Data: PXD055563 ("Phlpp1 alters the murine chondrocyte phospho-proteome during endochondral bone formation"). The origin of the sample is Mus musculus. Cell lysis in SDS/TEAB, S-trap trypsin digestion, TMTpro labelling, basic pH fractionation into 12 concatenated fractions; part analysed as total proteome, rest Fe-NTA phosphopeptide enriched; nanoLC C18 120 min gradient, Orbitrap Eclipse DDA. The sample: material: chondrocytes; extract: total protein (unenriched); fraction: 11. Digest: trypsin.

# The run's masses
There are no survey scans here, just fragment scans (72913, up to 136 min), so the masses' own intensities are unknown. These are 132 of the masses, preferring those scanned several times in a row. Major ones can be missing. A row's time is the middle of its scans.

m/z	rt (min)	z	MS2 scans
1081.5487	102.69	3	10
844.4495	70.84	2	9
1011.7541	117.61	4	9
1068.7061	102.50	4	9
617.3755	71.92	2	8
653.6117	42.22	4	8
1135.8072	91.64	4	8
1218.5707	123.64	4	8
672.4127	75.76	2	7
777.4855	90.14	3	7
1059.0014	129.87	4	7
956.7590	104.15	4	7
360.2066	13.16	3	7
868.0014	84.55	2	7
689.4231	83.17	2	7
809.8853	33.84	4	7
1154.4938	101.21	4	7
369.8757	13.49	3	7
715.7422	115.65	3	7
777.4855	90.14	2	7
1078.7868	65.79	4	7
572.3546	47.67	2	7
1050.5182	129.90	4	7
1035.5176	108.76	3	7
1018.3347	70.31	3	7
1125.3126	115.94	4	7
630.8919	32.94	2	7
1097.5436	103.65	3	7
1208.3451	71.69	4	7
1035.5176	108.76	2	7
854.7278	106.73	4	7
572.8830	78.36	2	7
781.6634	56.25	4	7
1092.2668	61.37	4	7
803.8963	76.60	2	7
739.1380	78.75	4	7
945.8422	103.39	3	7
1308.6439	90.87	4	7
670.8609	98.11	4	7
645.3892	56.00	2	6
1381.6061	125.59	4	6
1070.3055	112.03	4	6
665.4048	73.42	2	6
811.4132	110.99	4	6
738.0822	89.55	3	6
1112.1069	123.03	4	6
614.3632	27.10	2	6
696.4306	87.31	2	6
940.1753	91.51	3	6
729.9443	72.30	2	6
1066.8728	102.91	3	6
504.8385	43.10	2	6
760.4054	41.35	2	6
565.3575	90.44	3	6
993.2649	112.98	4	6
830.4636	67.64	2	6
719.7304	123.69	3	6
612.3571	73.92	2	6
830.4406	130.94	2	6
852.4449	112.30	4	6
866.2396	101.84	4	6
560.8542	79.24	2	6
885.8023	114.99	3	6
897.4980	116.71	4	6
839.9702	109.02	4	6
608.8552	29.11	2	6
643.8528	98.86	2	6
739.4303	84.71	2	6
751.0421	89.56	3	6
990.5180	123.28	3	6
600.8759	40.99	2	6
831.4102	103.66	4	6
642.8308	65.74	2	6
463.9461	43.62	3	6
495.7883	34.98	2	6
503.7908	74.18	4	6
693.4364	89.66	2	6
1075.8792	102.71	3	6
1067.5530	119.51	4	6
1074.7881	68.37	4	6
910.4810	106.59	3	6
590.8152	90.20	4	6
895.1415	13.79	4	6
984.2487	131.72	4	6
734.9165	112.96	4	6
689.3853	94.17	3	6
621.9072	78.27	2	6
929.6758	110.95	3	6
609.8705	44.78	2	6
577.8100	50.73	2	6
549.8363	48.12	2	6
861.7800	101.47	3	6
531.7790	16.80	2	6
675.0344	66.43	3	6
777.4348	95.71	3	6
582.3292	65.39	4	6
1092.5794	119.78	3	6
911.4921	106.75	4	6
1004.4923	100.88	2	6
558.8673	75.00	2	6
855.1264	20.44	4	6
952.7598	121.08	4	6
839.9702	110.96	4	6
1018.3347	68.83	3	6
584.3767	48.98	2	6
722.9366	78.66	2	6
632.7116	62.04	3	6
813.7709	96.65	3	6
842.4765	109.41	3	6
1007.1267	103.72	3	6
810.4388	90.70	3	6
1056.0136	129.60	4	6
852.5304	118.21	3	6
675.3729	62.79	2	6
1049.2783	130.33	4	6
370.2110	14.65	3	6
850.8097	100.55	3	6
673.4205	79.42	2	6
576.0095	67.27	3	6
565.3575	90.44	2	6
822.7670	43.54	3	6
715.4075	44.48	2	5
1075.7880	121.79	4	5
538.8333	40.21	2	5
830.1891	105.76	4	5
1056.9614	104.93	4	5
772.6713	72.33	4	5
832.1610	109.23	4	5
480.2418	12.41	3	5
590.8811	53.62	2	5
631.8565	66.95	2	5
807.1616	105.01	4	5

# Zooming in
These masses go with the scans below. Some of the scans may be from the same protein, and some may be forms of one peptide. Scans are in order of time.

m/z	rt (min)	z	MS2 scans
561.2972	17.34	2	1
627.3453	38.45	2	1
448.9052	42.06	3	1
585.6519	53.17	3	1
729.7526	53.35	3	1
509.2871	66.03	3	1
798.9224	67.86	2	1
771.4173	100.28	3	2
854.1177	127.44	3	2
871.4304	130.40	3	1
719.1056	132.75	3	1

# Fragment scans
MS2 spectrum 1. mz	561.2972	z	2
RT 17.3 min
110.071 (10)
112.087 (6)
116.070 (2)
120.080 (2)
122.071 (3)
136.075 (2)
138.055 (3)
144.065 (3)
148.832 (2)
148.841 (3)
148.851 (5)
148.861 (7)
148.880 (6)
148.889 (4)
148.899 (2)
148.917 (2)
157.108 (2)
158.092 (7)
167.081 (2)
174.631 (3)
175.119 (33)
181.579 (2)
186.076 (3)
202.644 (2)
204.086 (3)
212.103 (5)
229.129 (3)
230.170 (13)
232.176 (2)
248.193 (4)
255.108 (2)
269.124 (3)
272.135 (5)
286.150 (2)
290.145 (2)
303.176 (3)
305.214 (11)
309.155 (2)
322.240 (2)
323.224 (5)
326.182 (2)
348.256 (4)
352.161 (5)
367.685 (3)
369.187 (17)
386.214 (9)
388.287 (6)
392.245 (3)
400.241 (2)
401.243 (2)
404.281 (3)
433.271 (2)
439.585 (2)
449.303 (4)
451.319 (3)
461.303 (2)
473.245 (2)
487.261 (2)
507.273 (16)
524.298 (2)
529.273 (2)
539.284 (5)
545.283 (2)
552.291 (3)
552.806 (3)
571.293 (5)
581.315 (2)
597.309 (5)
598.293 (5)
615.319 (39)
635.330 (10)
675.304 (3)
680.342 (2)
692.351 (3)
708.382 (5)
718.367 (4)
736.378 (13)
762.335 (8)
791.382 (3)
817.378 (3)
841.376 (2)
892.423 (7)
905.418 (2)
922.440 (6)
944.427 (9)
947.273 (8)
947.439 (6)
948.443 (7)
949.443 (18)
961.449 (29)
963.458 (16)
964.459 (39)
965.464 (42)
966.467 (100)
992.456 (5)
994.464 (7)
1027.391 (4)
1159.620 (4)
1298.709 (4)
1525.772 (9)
Candidate peptides:
1) [TMTpro]-SDQTPNR - 99%
Source protein: Zinc finger protein basonuclin-2 (Bnc2, Q8BMQ3)
What each peak is: 175.119 = y1 +R, 386.214 = y3 +PN, 487.261 = y4 +T, 615.319 = y5 +Q, 392.245 = b1 +[TMTpro]-S, 507.273 = b2 +D, 635.330 = b3 +Q, 736.378 = b4 +T, 157.108 = y1-H2O, 158.092 = y1-NH3, 272.135 = y2-NH3, 369.187 = y3-NH3, 597.309 = y5-H2O, 598.293 = y5-NH3, 718.367 = b4-H2O, 708.382 = a4, 552.291 = p-H2O++, 112.087 = R-NH3 immonium, 305.214 = tag ion

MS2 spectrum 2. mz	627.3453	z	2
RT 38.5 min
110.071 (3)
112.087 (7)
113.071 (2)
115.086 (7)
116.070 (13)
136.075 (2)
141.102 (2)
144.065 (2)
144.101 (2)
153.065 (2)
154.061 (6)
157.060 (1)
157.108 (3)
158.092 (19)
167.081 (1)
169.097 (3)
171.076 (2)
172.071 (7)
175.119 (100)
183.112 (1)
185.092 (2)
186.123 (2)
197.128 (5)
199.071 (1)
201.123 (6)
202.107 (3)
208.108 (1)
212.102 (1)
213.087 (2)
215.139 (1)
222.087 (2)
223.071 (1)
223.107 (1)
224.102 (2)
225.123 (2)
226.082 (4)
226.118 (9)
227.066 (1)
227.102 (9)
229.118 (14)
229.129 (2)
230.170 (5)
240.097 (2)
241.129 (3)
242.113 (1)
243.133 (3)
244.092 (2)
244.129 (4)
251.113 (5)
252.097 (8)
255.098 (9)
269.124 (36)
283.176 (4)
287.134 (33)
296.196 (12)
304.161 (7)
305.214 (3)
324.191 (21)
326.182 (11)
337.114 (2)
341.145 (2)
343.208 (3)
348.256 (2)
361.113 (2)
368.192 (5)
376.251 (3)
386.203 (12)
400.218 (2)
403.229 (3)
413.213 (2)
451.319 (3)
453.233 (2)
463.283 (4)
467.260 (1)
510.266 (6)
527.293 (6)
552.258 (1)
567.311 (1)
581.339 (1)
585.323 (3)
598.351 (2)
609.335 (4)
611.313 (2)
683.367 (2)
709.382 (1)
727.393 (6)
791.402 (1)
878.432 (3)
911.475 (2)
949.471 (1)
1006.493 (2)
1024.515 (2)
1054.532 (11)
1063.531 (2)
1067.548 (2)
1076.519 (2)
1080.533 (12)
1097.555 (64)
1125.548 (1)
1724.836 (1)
Candidate peptides:
1) [TMTpro]-ASYTPSPAR - 95%
Source protein: Splicing factor ESS-2 homolog (Ess2, O70279)
What each peak is: 175.119 = y1 +R, 343.208 = y3 +PA, 527.293 = y5 +PS, 791.402 = y7 +YT, 878.432 = y8 +S, 376.251 = b1 +[TMTpro]-A, 463.283 = b2 +S, 727.393 = b4 +YT, 911.475 = b6 +PS, 157.108 = y1-H2O, 158.092 = y1-NH3, 229.129 = y2-NH3, 326.182 = y3-NH3, 413.213 = y4-NH3, 510.266 = y5-NH3, 611.313 = y6-NH3, 709.382 = b4-H2O, 348.256 = a1, 598.351 = a3, 112.087 = R-NH3 immonium, 136.075 = Y immonium, 305.214 = tag ion

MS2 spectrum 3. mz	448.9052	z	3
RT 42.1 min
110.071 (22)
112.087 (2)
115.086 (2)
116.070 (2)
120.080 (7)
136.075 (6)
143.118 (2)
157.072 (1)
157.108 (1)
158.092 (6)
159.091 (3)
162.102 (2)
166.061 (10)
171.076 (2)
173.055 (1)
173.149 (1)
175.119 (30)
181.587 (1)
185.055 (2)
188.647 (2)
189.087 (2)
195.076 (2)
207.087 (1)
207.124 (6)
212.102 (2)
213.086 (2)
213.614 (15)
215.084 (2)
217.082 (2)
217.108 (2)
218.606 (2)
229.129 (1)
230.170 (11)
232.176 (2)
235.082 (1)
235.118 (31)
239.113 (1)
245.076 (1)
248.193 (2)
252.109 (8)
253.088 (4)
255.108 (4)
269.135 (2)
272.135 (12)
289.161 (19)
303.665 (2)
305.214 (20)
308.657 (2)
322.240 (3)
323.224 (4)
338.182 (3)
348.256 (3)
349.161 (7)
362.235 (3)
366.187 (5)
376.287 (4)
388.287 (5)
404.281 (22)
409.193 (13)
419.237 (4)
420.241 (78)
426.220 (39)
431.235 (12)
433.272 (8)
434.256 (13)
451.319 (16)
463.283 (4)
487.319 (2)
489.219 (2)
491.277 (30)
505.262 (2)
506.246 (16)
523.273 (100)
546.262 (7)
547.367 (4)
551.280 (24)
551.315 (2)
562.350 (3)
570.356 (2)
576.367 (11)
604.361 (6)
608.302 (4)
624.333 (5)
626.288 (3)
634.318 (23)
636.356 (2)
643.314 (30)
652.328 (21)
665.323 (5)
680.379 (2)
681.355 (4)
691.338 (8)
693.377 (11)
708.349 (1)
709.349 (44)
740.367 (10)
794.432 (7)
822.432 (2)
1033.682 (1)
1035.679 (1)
Candidate peptides:
1) [TMTpro]-DMTGLPHNR - 99%
Source protein: Arf-GAP domain and FG repeat-containing protein 1 (Agfg1, Q8K2K6)
What each peak is: 175.119 = y1 +R, 289.161 = y2 +N, 426.220 = y3 +H, 213.614 = y3++, 523.273 = y4 +P, 636.356 = y5 +L, 693.377 = y6 +G, 794.432 = y7 +T, 420.241 = b1 +[TMTpro]-D, 551.280 = b2 +M, 652.328 = b3 +T, 709.349 = b4 +G, 822.432 = b5 +L, 157.108 = y1-H2O, 158.092 = y1-NH3, 272.135 = y2-NH3, 409.193 = y3-NH3, 505.262 = y4-H2O, 506.246 = y4-NH3, 634.318 = b3-H2O, 691.338 = b4-H2O, 624.333 = a3, 681.355 = a4, 207.124 = PH-CO internal, 235.118 = PH internal, 252.109 = HN internal, 349.161 = PHN internal, 110.071 = H immonium, 112.087 = R-NH3 immonium, 305.214 = tag ion

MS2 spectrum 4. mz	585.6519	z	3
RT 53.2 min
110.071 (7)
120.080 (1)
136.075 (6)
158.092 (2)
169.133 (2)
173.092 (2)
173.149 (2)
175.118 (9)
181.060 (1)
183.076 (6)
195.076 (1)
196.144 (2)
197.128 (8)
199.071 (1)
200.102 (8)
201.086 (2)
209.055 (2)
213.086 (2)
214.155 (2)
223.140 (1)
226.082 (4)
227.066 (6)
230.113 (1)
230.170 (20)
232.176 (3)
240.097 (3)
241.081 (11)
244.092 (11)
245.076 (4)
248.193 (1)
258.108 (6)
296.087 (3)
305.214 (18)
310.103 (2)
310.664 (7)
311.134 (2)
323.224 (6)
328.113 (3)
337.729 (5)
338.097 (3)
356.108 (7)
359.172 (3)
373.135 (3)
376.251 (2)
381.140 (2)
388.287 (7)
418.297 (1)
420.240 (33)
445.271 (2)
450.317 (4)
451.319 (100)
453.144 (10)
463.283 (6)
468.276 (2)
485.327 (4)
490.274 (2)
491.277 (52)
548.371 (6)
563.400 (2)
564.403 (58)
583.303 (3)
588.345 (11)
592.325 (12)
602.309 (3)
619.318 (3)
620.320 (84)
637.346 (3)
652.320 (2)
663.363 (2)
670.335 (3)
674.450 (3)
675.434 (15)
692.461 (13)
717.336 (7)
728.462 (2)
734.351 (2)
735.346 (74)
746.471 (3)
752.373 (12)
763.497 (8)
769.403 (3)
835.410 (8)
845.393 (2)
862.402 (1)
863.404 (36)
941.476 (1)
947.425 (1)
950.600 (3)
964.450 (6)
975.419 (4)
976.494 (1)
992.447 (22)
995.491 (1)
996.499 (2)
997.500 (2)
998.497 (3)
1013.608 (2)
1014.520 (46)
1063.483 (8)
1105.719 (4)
Candidate peptides:
1) [TMTpro]-DAEDQEAQLK[TMTpro] - 99%
Source protein: Nuclear migration protein nudC (Nudc, O35685)
What each peak is: 451.319 = y1 +K[TMTpro], 564.403 = y2 +L, 692.461 = y3 +Q, 763.497 = y4 +A, 420.240 = b1 +[TMTpro]-D, 491.277 = b2 +A, 620.320 = b3 +E, 735.346 = b4 +D, 863.404 = b5 +Q, 992.447 = b6 +E, 1063.483 = b7 +A, 674.450 = y3-H2O, 675.434 = y3-NH3, 746.471 = y4-NH3, 602.309 = b3-H2O, 717.336 = b4-H2O, 845.393 = b5-H2O, 975.419 = b6-NH3, 463.283 = a2, 592.325 = a3, 835.410 = a5, 964.450 = a6, 173.092 = AE-CO internal, 183.076 = AE-H2O internal, 200.102 = AQ internal, 201.086 = AE internal, 227.066 = ED-H2O internal, 230.113 = QE-CO internal, 240.097 = QE-H2O internal, 244.092 = DQ internal, 245.076 = ED internal, 258.108 = QE internal, 373.135 = EDQ internal, 305.214 = tag ion

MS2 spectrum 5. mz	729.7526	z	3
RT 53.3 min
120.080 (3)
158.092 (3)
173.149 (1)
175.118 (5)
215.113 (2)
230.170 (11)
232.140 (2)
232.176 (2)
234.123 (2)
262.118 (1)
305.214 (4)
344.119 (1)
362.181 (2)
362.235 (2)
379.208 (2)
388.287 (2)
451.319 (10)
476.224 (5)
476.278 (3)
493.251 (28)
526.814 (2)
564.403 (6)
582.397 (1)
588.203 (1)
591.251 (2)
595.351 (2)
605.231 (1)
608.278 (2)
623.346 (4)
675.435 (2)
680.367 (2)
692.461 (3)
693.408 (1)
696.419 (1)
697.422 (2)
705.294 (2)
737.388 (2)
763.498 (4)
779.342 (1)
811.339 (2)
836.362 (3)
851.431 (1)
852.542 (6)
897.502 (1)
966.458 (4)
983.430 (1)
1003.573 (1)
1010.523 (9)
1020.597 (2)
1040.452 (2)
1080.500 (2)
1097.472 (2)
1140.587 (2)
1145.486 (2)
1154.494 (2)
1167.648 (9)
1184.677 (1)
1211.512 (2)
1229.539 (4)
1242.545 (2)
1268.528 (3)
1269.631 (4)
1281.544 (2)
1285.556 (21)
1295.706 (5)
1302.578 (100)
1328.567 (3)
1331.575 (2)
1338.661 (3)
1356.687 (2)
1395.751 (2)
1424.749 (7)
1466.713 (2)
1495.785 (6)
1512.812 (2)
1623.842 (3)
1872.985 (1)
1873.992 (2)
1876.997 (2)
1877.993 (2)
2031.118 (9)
Relative to scan 4, this peptide measures about 432.30 Da heavier. Recurring here: that scan's y1, y2, y3 and y4. Shifted by that mass: that scan's b1 to 852.542 (b2 here), b4 to 1167.648 (b5 here), b5 to 1295.706 (b6 here), b6 to 1424.749 (b7 here), b7 to 1495.785 (b8 here).
Candidate peptides:
1) [TMTpro]-K[TMTpro]DAEDQEAQLK[TMTpro] - 99%
Source protein: Nuclear migration protein nudC (Nudc, O35685)
What each peak is: 451.319 = y1 +K[TMTpro], 564.403 = y2 +L, 692.461 = y3 +Q, 763.498 = y4 +A, 1020.597 = y6 +QE, 852.542 = b2 +[TMTpro]-K[TMTpro]D, 526.814 = b4++ +AE, 1167.648 = b5 +D, 1295.706 = b6 +Q, 1424.749 = b7 +E, 1495.785 = b8 +A, 1623.842 = b9 +Q, 675.435 = y3-NH3, 1003.573 = y6-NH3, 305.214 = tag ion

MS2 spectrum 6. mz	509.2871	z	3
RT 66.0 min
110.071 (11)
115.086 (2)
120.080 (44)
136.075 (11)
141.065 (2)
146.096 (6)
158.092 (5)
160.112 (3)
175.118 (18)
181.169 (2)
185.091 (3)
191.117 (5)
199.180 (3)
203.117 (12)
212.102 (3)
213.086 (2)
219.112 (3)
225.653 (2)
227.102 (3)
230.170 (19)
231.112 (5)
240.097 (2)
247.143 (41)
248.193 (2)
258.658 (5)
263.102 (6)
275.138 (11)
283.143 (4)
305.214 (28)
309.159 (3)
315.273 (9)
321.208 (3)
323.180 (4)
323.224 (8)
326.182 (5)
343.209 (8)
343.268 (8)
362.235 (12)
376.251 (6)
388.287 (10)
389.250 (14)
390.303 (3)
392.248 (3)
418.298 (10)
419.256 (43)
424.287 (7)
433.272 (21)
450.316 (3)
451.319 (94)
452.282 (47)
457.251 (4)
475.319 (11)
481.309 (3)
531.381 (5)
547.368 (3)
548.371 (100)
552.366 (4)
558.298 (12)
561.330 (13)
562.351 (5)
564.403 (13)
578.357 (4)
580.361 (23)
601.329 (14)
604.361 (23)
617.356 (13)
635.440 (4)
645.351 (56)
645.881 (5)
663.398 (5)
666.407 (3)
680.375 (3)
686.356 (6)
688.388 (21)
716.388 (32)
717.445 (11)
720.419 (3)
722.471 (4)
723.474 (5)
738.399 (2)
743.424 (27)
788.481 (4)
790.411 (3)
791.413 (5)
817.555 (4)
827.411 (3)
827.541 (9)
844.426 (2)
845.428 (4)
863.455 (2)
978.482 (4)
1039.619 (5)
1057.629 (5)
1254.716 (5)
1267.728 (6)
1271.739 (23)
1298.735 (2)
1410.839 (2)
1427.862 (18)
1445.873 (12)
Candidate peptides:
1) [TMTpro]-GGPEAFDPK[TMTpro] - 99%
Source protein: Exocyst complex component 5 (Exoc5, Q3TPX4)
What each peak is: 451.319 = y1 +K[TMTpro], 548.371 = y2 +P, 663.398 = y3 +D, 362.235 = b1 +[TMTpro]-G, 419.256 = b2 +G, 645.351 = b4 +PE, 716.388 = b5 +A, 863.455 = b6 +F, 978.482 = b7 +D, 617.356 = a4, 688.388 = a5, 120.080 = F immonium, 305.214 = tag ion

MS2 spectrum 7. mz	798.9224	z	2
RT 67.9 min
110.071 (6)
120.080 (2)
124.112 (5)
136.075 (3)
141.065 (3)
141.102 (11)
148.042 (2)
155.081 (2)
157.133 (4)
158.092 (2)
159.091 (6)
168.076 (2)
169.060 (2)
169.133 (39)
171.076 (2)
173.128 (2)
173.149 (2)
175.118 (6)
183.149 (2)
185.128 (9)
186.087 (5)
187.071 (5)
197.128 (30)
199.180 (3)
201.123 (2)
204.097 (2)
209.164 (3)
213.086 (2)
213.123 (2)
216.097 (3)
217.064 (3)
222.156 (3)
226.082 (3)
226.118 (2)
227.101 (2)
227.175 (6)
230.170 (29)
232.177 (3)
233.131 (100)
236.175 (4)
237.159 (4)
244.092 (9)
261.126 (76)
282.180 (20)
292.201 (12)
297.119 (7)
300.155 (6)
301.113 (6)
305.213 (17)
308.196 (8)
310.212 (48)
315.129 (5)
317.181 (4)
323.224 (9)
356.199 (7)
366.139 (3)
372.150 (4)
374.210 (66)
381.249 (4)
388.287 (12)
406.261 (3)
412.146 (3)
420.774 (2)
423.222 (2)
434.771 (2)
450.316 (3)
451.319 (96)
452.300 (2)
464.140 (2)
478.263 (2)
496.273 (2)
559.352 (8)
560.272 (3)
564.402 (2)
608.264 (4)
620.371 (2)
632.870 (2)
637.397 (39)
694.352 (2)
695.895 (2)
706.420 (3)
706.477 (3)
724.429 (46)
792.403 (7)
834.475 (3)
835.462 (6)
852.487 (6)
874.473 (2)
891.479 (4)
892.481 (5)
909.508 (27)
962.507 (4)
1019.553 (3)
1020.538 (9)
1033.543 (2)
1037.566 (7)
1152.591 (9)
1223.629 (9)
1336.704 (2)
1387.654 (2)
Candidate peptides:
1) M[Oxidation]LLADQGQSWK[TMTpro] - 99%
Source protein: Glutathione S-transferase P 2 (Gstp2, P46425) (or a close relative)
What each peak is: 451.319 = y1 +K[TMTpro], 637.397 = y2 +W, 724.429 = y3 +S, 852.487 = y4 +Q, 909.508 = y5 +G, 1037.566 = y6 +Q, 1152.591 = y7 +D, 1223.629 = y8 +A, 1336.704 = y9 +L, 261.126 = b2 +M[Oxidation]L, 374.210 = b3 +L, 560.272 = b5 +AD, 620.371 = y2-NH3, 706.420 = y3-H2O, 834.475 = y4-H2O, 835.462 = y4-NH3, 892.481 = y5-NH3, 1019.553 = y6-H2O, 1020.538 = y6-NH3, 197.128 = b2-CH4SO, 310.212 = b3-CH4SO, 356.199 = b3-H2O, 381.249 = b4-CH4SO, 496.273 = b5-CH4SO, 233.131 = a2, 157.133 = LA-CO internal, 158.092 = QG-CO internal, 185.128 = LA internal, 186.087 = QG internal, 187.071 = AD internal, 199.180 = LL-CO internal, 216.097 = QS internal, 227.175 = LL internal, 244.092 = DQ internal, 300.155 = LAD internal, 301.113 = DQG internal, 315.129 = ADQ internal, 372.150 = ADQG internal, 159.091 = W immonium, 305.213 = tag ion

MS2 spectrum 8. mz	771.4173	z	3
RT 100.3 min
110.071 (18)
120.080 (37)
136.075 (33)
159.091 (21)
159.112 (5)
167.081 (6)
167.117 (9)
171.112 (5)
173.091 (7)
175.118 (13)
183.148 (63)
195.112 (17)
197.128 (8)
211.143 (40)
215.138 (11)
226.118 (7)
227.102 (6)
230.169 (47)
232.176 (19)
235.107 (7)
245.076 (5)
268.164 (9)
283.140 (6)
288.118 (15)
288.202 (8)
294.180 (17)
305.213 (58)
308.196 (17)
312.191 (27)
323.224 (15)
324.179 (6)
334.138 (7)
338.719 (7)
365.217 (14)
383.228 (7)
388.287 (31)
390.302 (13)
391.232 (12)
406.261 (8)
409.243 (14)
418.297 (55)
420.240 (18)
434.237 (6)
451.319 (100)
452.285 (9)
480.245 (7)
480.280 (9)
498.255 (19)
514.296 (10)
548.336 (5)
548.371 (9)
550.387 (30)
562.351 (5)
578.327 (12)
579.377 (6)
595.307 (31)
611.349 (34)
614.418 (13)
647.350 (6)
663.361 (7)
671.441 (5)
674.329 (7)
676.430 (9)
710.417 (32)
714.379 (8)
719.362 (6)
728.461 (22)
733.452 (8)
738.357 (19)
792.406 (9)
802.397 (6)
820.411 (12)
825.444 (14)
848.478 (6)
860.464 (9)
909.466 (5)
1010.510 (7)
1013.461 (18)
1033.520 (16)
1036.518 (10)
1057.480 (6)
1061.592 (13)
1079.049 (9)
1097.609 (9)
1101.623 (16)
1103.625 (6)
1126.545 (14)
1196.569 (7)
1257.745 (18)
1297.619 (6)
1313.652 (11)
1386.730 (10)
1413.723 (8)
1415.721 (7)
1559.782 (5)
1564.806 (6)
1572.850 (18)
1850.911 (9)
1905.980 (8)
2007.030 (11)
Candidate peptides: no reliable match

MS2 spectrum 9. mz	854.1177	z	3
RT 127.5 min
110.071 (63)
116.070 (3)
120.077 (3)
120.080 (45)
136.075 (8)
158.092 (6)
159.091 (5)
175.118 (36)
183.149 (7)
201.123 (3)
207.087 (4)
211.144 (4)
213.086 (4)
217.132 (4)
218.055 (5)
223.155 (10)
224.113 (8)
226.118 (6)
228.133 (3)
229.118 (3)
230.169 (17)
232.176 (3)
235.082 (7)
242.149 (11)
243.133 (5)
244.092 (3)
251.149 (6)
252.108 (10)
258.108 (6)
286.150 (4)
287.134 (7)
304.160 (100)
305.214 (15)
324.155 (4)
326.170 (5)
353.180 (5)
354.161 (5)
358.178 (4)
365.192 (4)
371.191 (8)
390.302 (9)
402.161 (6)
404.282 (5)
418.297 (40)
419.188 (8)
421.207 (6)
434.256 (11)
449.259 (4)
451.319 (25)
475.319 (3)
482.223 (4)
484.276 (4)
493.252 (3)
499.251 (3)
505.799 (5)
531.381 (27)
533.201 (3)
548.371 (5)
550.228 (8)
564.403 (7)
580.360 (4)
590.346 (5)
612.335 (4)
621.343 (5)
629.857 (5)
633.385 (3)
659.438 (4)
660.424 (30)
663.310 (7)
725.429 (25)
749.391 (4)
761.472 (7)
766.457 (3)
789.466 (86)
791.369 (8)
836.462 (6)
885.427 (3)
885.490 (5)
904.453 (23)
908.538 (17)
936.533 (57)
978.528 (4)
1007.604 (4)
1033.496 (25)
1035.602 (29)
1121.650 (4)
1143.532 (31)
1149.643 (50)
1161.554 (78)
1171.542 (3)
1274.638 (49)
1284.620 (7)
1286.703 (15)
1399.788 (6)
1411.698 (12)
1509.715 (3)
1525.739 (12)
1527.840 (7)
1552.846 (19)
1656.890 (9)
Candidate peptides:
1) [TMTpro]-LLEEFVNHIQELQIMDER - 99%
Source protein: Exocyst complex component 5 (Exoc5, Q3TPX4)
What each peak is: 175.118 = y1 +R, 304.160 = y2 +E, 419.188 = y3 +D, 550.228 = y4 +M, 663.310 = y5 +I, 791.369 = y6 +Q, 904.453 = y7 +L, 1033.496 = y8 +E, 1161.554 = y9 +Q, 1274.638 = y10 +I, 1411.698 = y11 +H, 1525.739 = y12 +N, 418.297 = b1 +[TMTpro]-L, 531.381 = b2 +L, 660.424 = b3 +E, 789.466 = b4 +E, 936.533 = b5 +F, 1035.602 = b6 +V, 1149.643 = b7 +N, 1286.703 = b8 +H, 1399.788 = b9 +I, 1527.840 = b10 +Q, 1656.890 = b11 +E, 885.490 = b12++ +L, 158.092 = y1-NH3, 286.150 = y2-H2O, 287.134 = y2-NH3, 402.161 = y3-NH3, 533.201 = y4-NH3, 390.302 = a1, 761.472 = a4, 908.538 = a5, 1007.604 = a6, 1121.650 = a7, 223.155 = HI-CO internal, 224.113 = NH-CO internal, 242.149 = IQ internal, 243.133 = LE internal, 251.149 = HI internal, 252.108 = NH internal, 258.108 = QE internal, 353.180 = IQE-H2O internal, 365.192 = NHI internal, 371.191 = IQE internal, 484.276 = IQEL internal, 493.252 = NHIQ internal, 499.251 = QELQ internal, 110.071 = H immonium, 120.080 = F immonium, 305.214 = tag ion

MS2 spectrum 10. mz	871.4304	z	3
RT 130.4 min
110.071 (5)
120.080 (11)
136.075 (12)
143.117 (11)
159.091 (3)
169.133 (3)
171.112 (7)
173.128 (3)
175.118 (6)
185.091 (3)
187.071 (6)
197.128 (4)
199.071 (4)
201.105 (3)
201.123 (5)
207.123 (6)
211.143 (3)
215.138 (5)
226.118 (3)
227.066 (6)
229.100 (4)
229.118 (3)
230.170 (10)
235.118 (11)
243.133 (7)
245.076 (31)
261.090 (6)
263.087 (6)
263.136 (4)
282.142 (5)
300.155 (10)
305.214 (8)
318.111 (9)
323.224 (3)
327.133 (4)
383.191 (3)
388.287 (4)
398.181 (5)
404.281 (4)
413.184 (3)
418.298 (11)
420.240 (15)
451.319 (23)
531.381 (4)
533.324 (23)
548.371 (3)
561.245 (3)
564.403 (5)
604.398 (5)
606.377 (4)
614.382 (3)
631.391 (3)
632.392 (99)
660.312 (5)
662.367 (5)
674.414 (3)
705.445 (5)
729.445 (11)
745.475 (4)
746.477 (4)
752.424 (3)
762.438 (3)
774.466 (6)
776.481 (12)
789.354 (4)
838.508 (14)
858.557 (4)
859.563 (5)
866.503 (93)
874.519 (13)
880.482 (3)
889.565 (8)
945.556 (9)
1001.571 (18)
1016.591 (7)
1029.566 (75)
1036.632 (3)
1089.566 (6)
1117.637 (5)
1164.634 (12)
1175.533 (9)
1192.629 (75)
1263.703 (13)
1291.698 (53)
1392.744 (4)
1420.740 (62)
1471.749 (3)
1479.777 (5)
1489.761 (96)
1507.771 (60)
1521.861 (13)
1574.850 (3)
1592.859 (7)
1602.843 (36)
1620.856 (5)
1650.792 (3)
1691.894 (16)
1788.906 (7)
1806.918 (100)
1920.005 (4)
Candidate peptides:
1) [TMTpro]-DLVPHYYVESIADLMEGLED - 99%
Source protein: SH3 domain-binding protein 1 (Gm49510, A0A2R8W6I7)
What each peak is: 263.087 = y2 +ED, 420.240 = b1 +[TMTpro]-D, 533.324 = b2 +L, 632.392 = b3 +V, 729.445 = b4 +P, 866.503 = b5 +H, 1029.566 = b6 +Y, 1192.629 = b7 +Y, 1291.698 = b8 +V, 1420.740 = b9 +E, 1507.771 = b10 +S, 1620.856 = b11 +I, 1691.894 = b12 +A, 1806.918 = b13 +D, 1920.005 = b14 +L, 245.076 = y2-H2O, 614.382 = b3-H2O, 1489.761 = b10-H2O, 1602.843 = b11-H2O, 1788.906 = b13-H2O, 604.398 = a3, 838.508 = a5, 1001.571 = a6, 1164.634 = a7, 1263.703 = a8, 1392.744 = a9, 1479.777 = a10, 1592.859 = a11, 143.117 = GL-CO internal, 169.133 = VP-CO internal, 171.112 = GL internal, 173.128 = SI-CO internal, 187.071 = AD internal, 197.128 = VP internal, 201.123 = SI internal, 207.123 = PH-CO internal, 215.138 = LE-CO internal, 229.118 = VE internal, 235.118 = PH internal, 243.133 = LE internal, 261.090 = ME internal, 263.136 = YV internal, 300.155 = IAD internal, 318.111 = MEG internal, 327.133 = YY internal, 398.181 = PHY internal, 561.245 = PHYY internal, 660.312 = PHYYV internal, 789.354 = PHYYVE internal, 110.071 = H immonium, 136.075 = Y immonium, 305.214 = tag ion

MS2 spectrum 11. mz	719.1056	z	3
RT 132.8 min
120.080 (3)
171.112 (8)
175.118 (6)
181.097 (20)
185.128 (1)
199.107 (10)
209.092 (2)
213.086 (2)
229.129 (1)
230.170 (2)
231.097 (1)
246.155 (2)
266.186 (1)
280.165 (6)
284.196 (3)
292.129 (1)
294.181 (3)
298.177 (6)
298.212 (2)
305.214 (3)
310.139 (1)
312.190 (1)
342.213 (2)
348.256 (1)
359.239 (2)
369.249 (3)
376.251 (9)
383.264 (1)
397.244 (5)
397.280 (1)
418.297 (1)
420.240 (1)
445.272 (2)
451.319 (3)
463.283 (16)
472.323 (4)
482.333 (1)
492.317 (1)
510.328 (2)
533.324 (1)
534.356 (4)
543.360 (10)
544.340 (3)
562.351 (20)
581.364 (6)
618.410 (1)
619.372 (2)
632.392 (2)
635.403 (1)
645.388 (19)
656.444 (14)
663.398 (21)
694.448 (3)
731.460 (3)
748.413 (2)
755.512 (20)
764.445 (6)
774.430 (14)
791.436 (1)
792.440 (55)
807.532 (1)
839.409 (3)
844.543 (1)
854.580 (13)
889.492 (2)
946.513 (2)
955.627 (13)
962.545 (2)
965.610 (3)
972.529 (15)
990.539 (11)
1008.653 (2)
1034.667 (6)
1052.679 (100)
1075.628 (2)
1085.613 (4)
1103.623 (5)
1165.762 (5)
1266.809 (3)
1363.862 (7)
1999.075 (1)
Candidate peptides:
1) [TMTpro]-ASVTEPTLPTVVLAILAR - 99%
Source protein: Inactive glycosyltransferase 25 family member 3 (Cercam, A3KGW5)
What each peak is: 175.118 = y1 +R, 246.155 = y2 +A, 359.239 = y3 +L, 472.323 = y4 +I, 543.360 = y5 +A, 656.444 = y6 +L, 755.512 = y7 +V, 854.580 = y8 +V, 955.627 = y9 +T, 1052.679 = y10 +P, 1165.762 = y11 +L, 1266.809 = y12 +T, 1363.862 = y13 +P, 376.251 = b1 +[TMTpro]-A, 463.283 = b2 +S, 562.351 = b3 +V, 663.398 = b4 +T, 792.440 = b5 +E, 889.492 = b6 +P, 990.539 = b7 +T, 1103.623 = b8 +L, 229.129 = y2-NH3, 342.213 = y3-NH3, 1034.667 = y10-H2O, 445.272 = b2-H2O, 544.340 = b3-H2O, 645.388 = b4-H2O, 774.430 = b5-H2O, 972.529 = b7-H2O, 1085.613 = b8-H2O, 348.256 = a1, 534.356 = a3, 635.403 = a4, 764.445 = a5, 962.545 = a7, 1075.628 = a8, 171.112 = PT-CO internal, 181.097 = PT-H2O internal, 185.128 = LA internal, 199.107 = PT internal, 213.086 = TE-H2O internal, 231.097 = TE internal, 280.165 = PTV-H2O internal, 284.196 = VLA internal, 294.181 = PTL-H2O internal, 298.177 = PTV internal, 298.212 = LAI internal, 312.190 = PTL internal, 369.249 = AILA internal, 383.264 = VVLA internal, 397.244 = PTVV internal, 397.280 = VLAI internal, 510.328 = PTVVL internal, 581.364 = PTVVLA internal, 305.214 = tag ion

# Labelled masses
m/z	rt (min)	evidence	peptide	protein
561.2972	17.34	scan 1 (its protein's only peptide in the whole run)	[TMTpro]-SDQTPNR	Bnc2 (rests on one peptide)
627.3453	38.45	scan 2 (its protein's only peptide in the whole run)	[TMTpro]-ASYTPSPAR	Ess2 (rests on one peptide)
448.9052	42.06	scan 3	[TMTpro]-DMTGLPHNR	Agfg1
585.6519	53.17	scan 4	[TMTpro]-DAEDQEAQLK[TMTpro]	Nudc
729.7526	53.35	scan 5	[TMTpro]-K[TMTpro]DAEDQEAQLK[TMTpro]	Nudc
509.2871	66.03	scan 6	[TMTpro]-GGPEAFDPK[TMTpro]	Exoc5
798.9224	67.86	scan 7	M[Oxidation]LLADQGQSWK[TMTpro]	Gstp2 (or a close relative)
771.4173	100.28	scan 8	no label	-
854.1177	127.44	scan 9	[TMTpro]-LLEEFVNHIQELQIMDER	Exoc5
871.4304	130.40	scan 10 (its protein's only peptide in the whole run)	[TMTpro]-DLVPHYYVESIADLMEGLED	SH3 domain-binding protein 1 (A0A2R8W6I7) (rests on one peptide)
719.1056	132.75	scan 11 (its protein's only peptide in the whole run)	[TMTpro]-ASVTEPTLPTVVLAILAR	Cercam (rests on one peptide)

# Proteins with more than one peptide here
- Scans 4 and 5: 2 peptides of Nuclear migration protein nudC (Nudc, O35685). These scans cover residues 123-133 of its 332 residues.
- Scans 6 and 9: 2 peptides of Exocyst complex component 5 (Exoc5, Q3TPX4). These scans cover residues 32-40 and 42-59 of its 708 residues.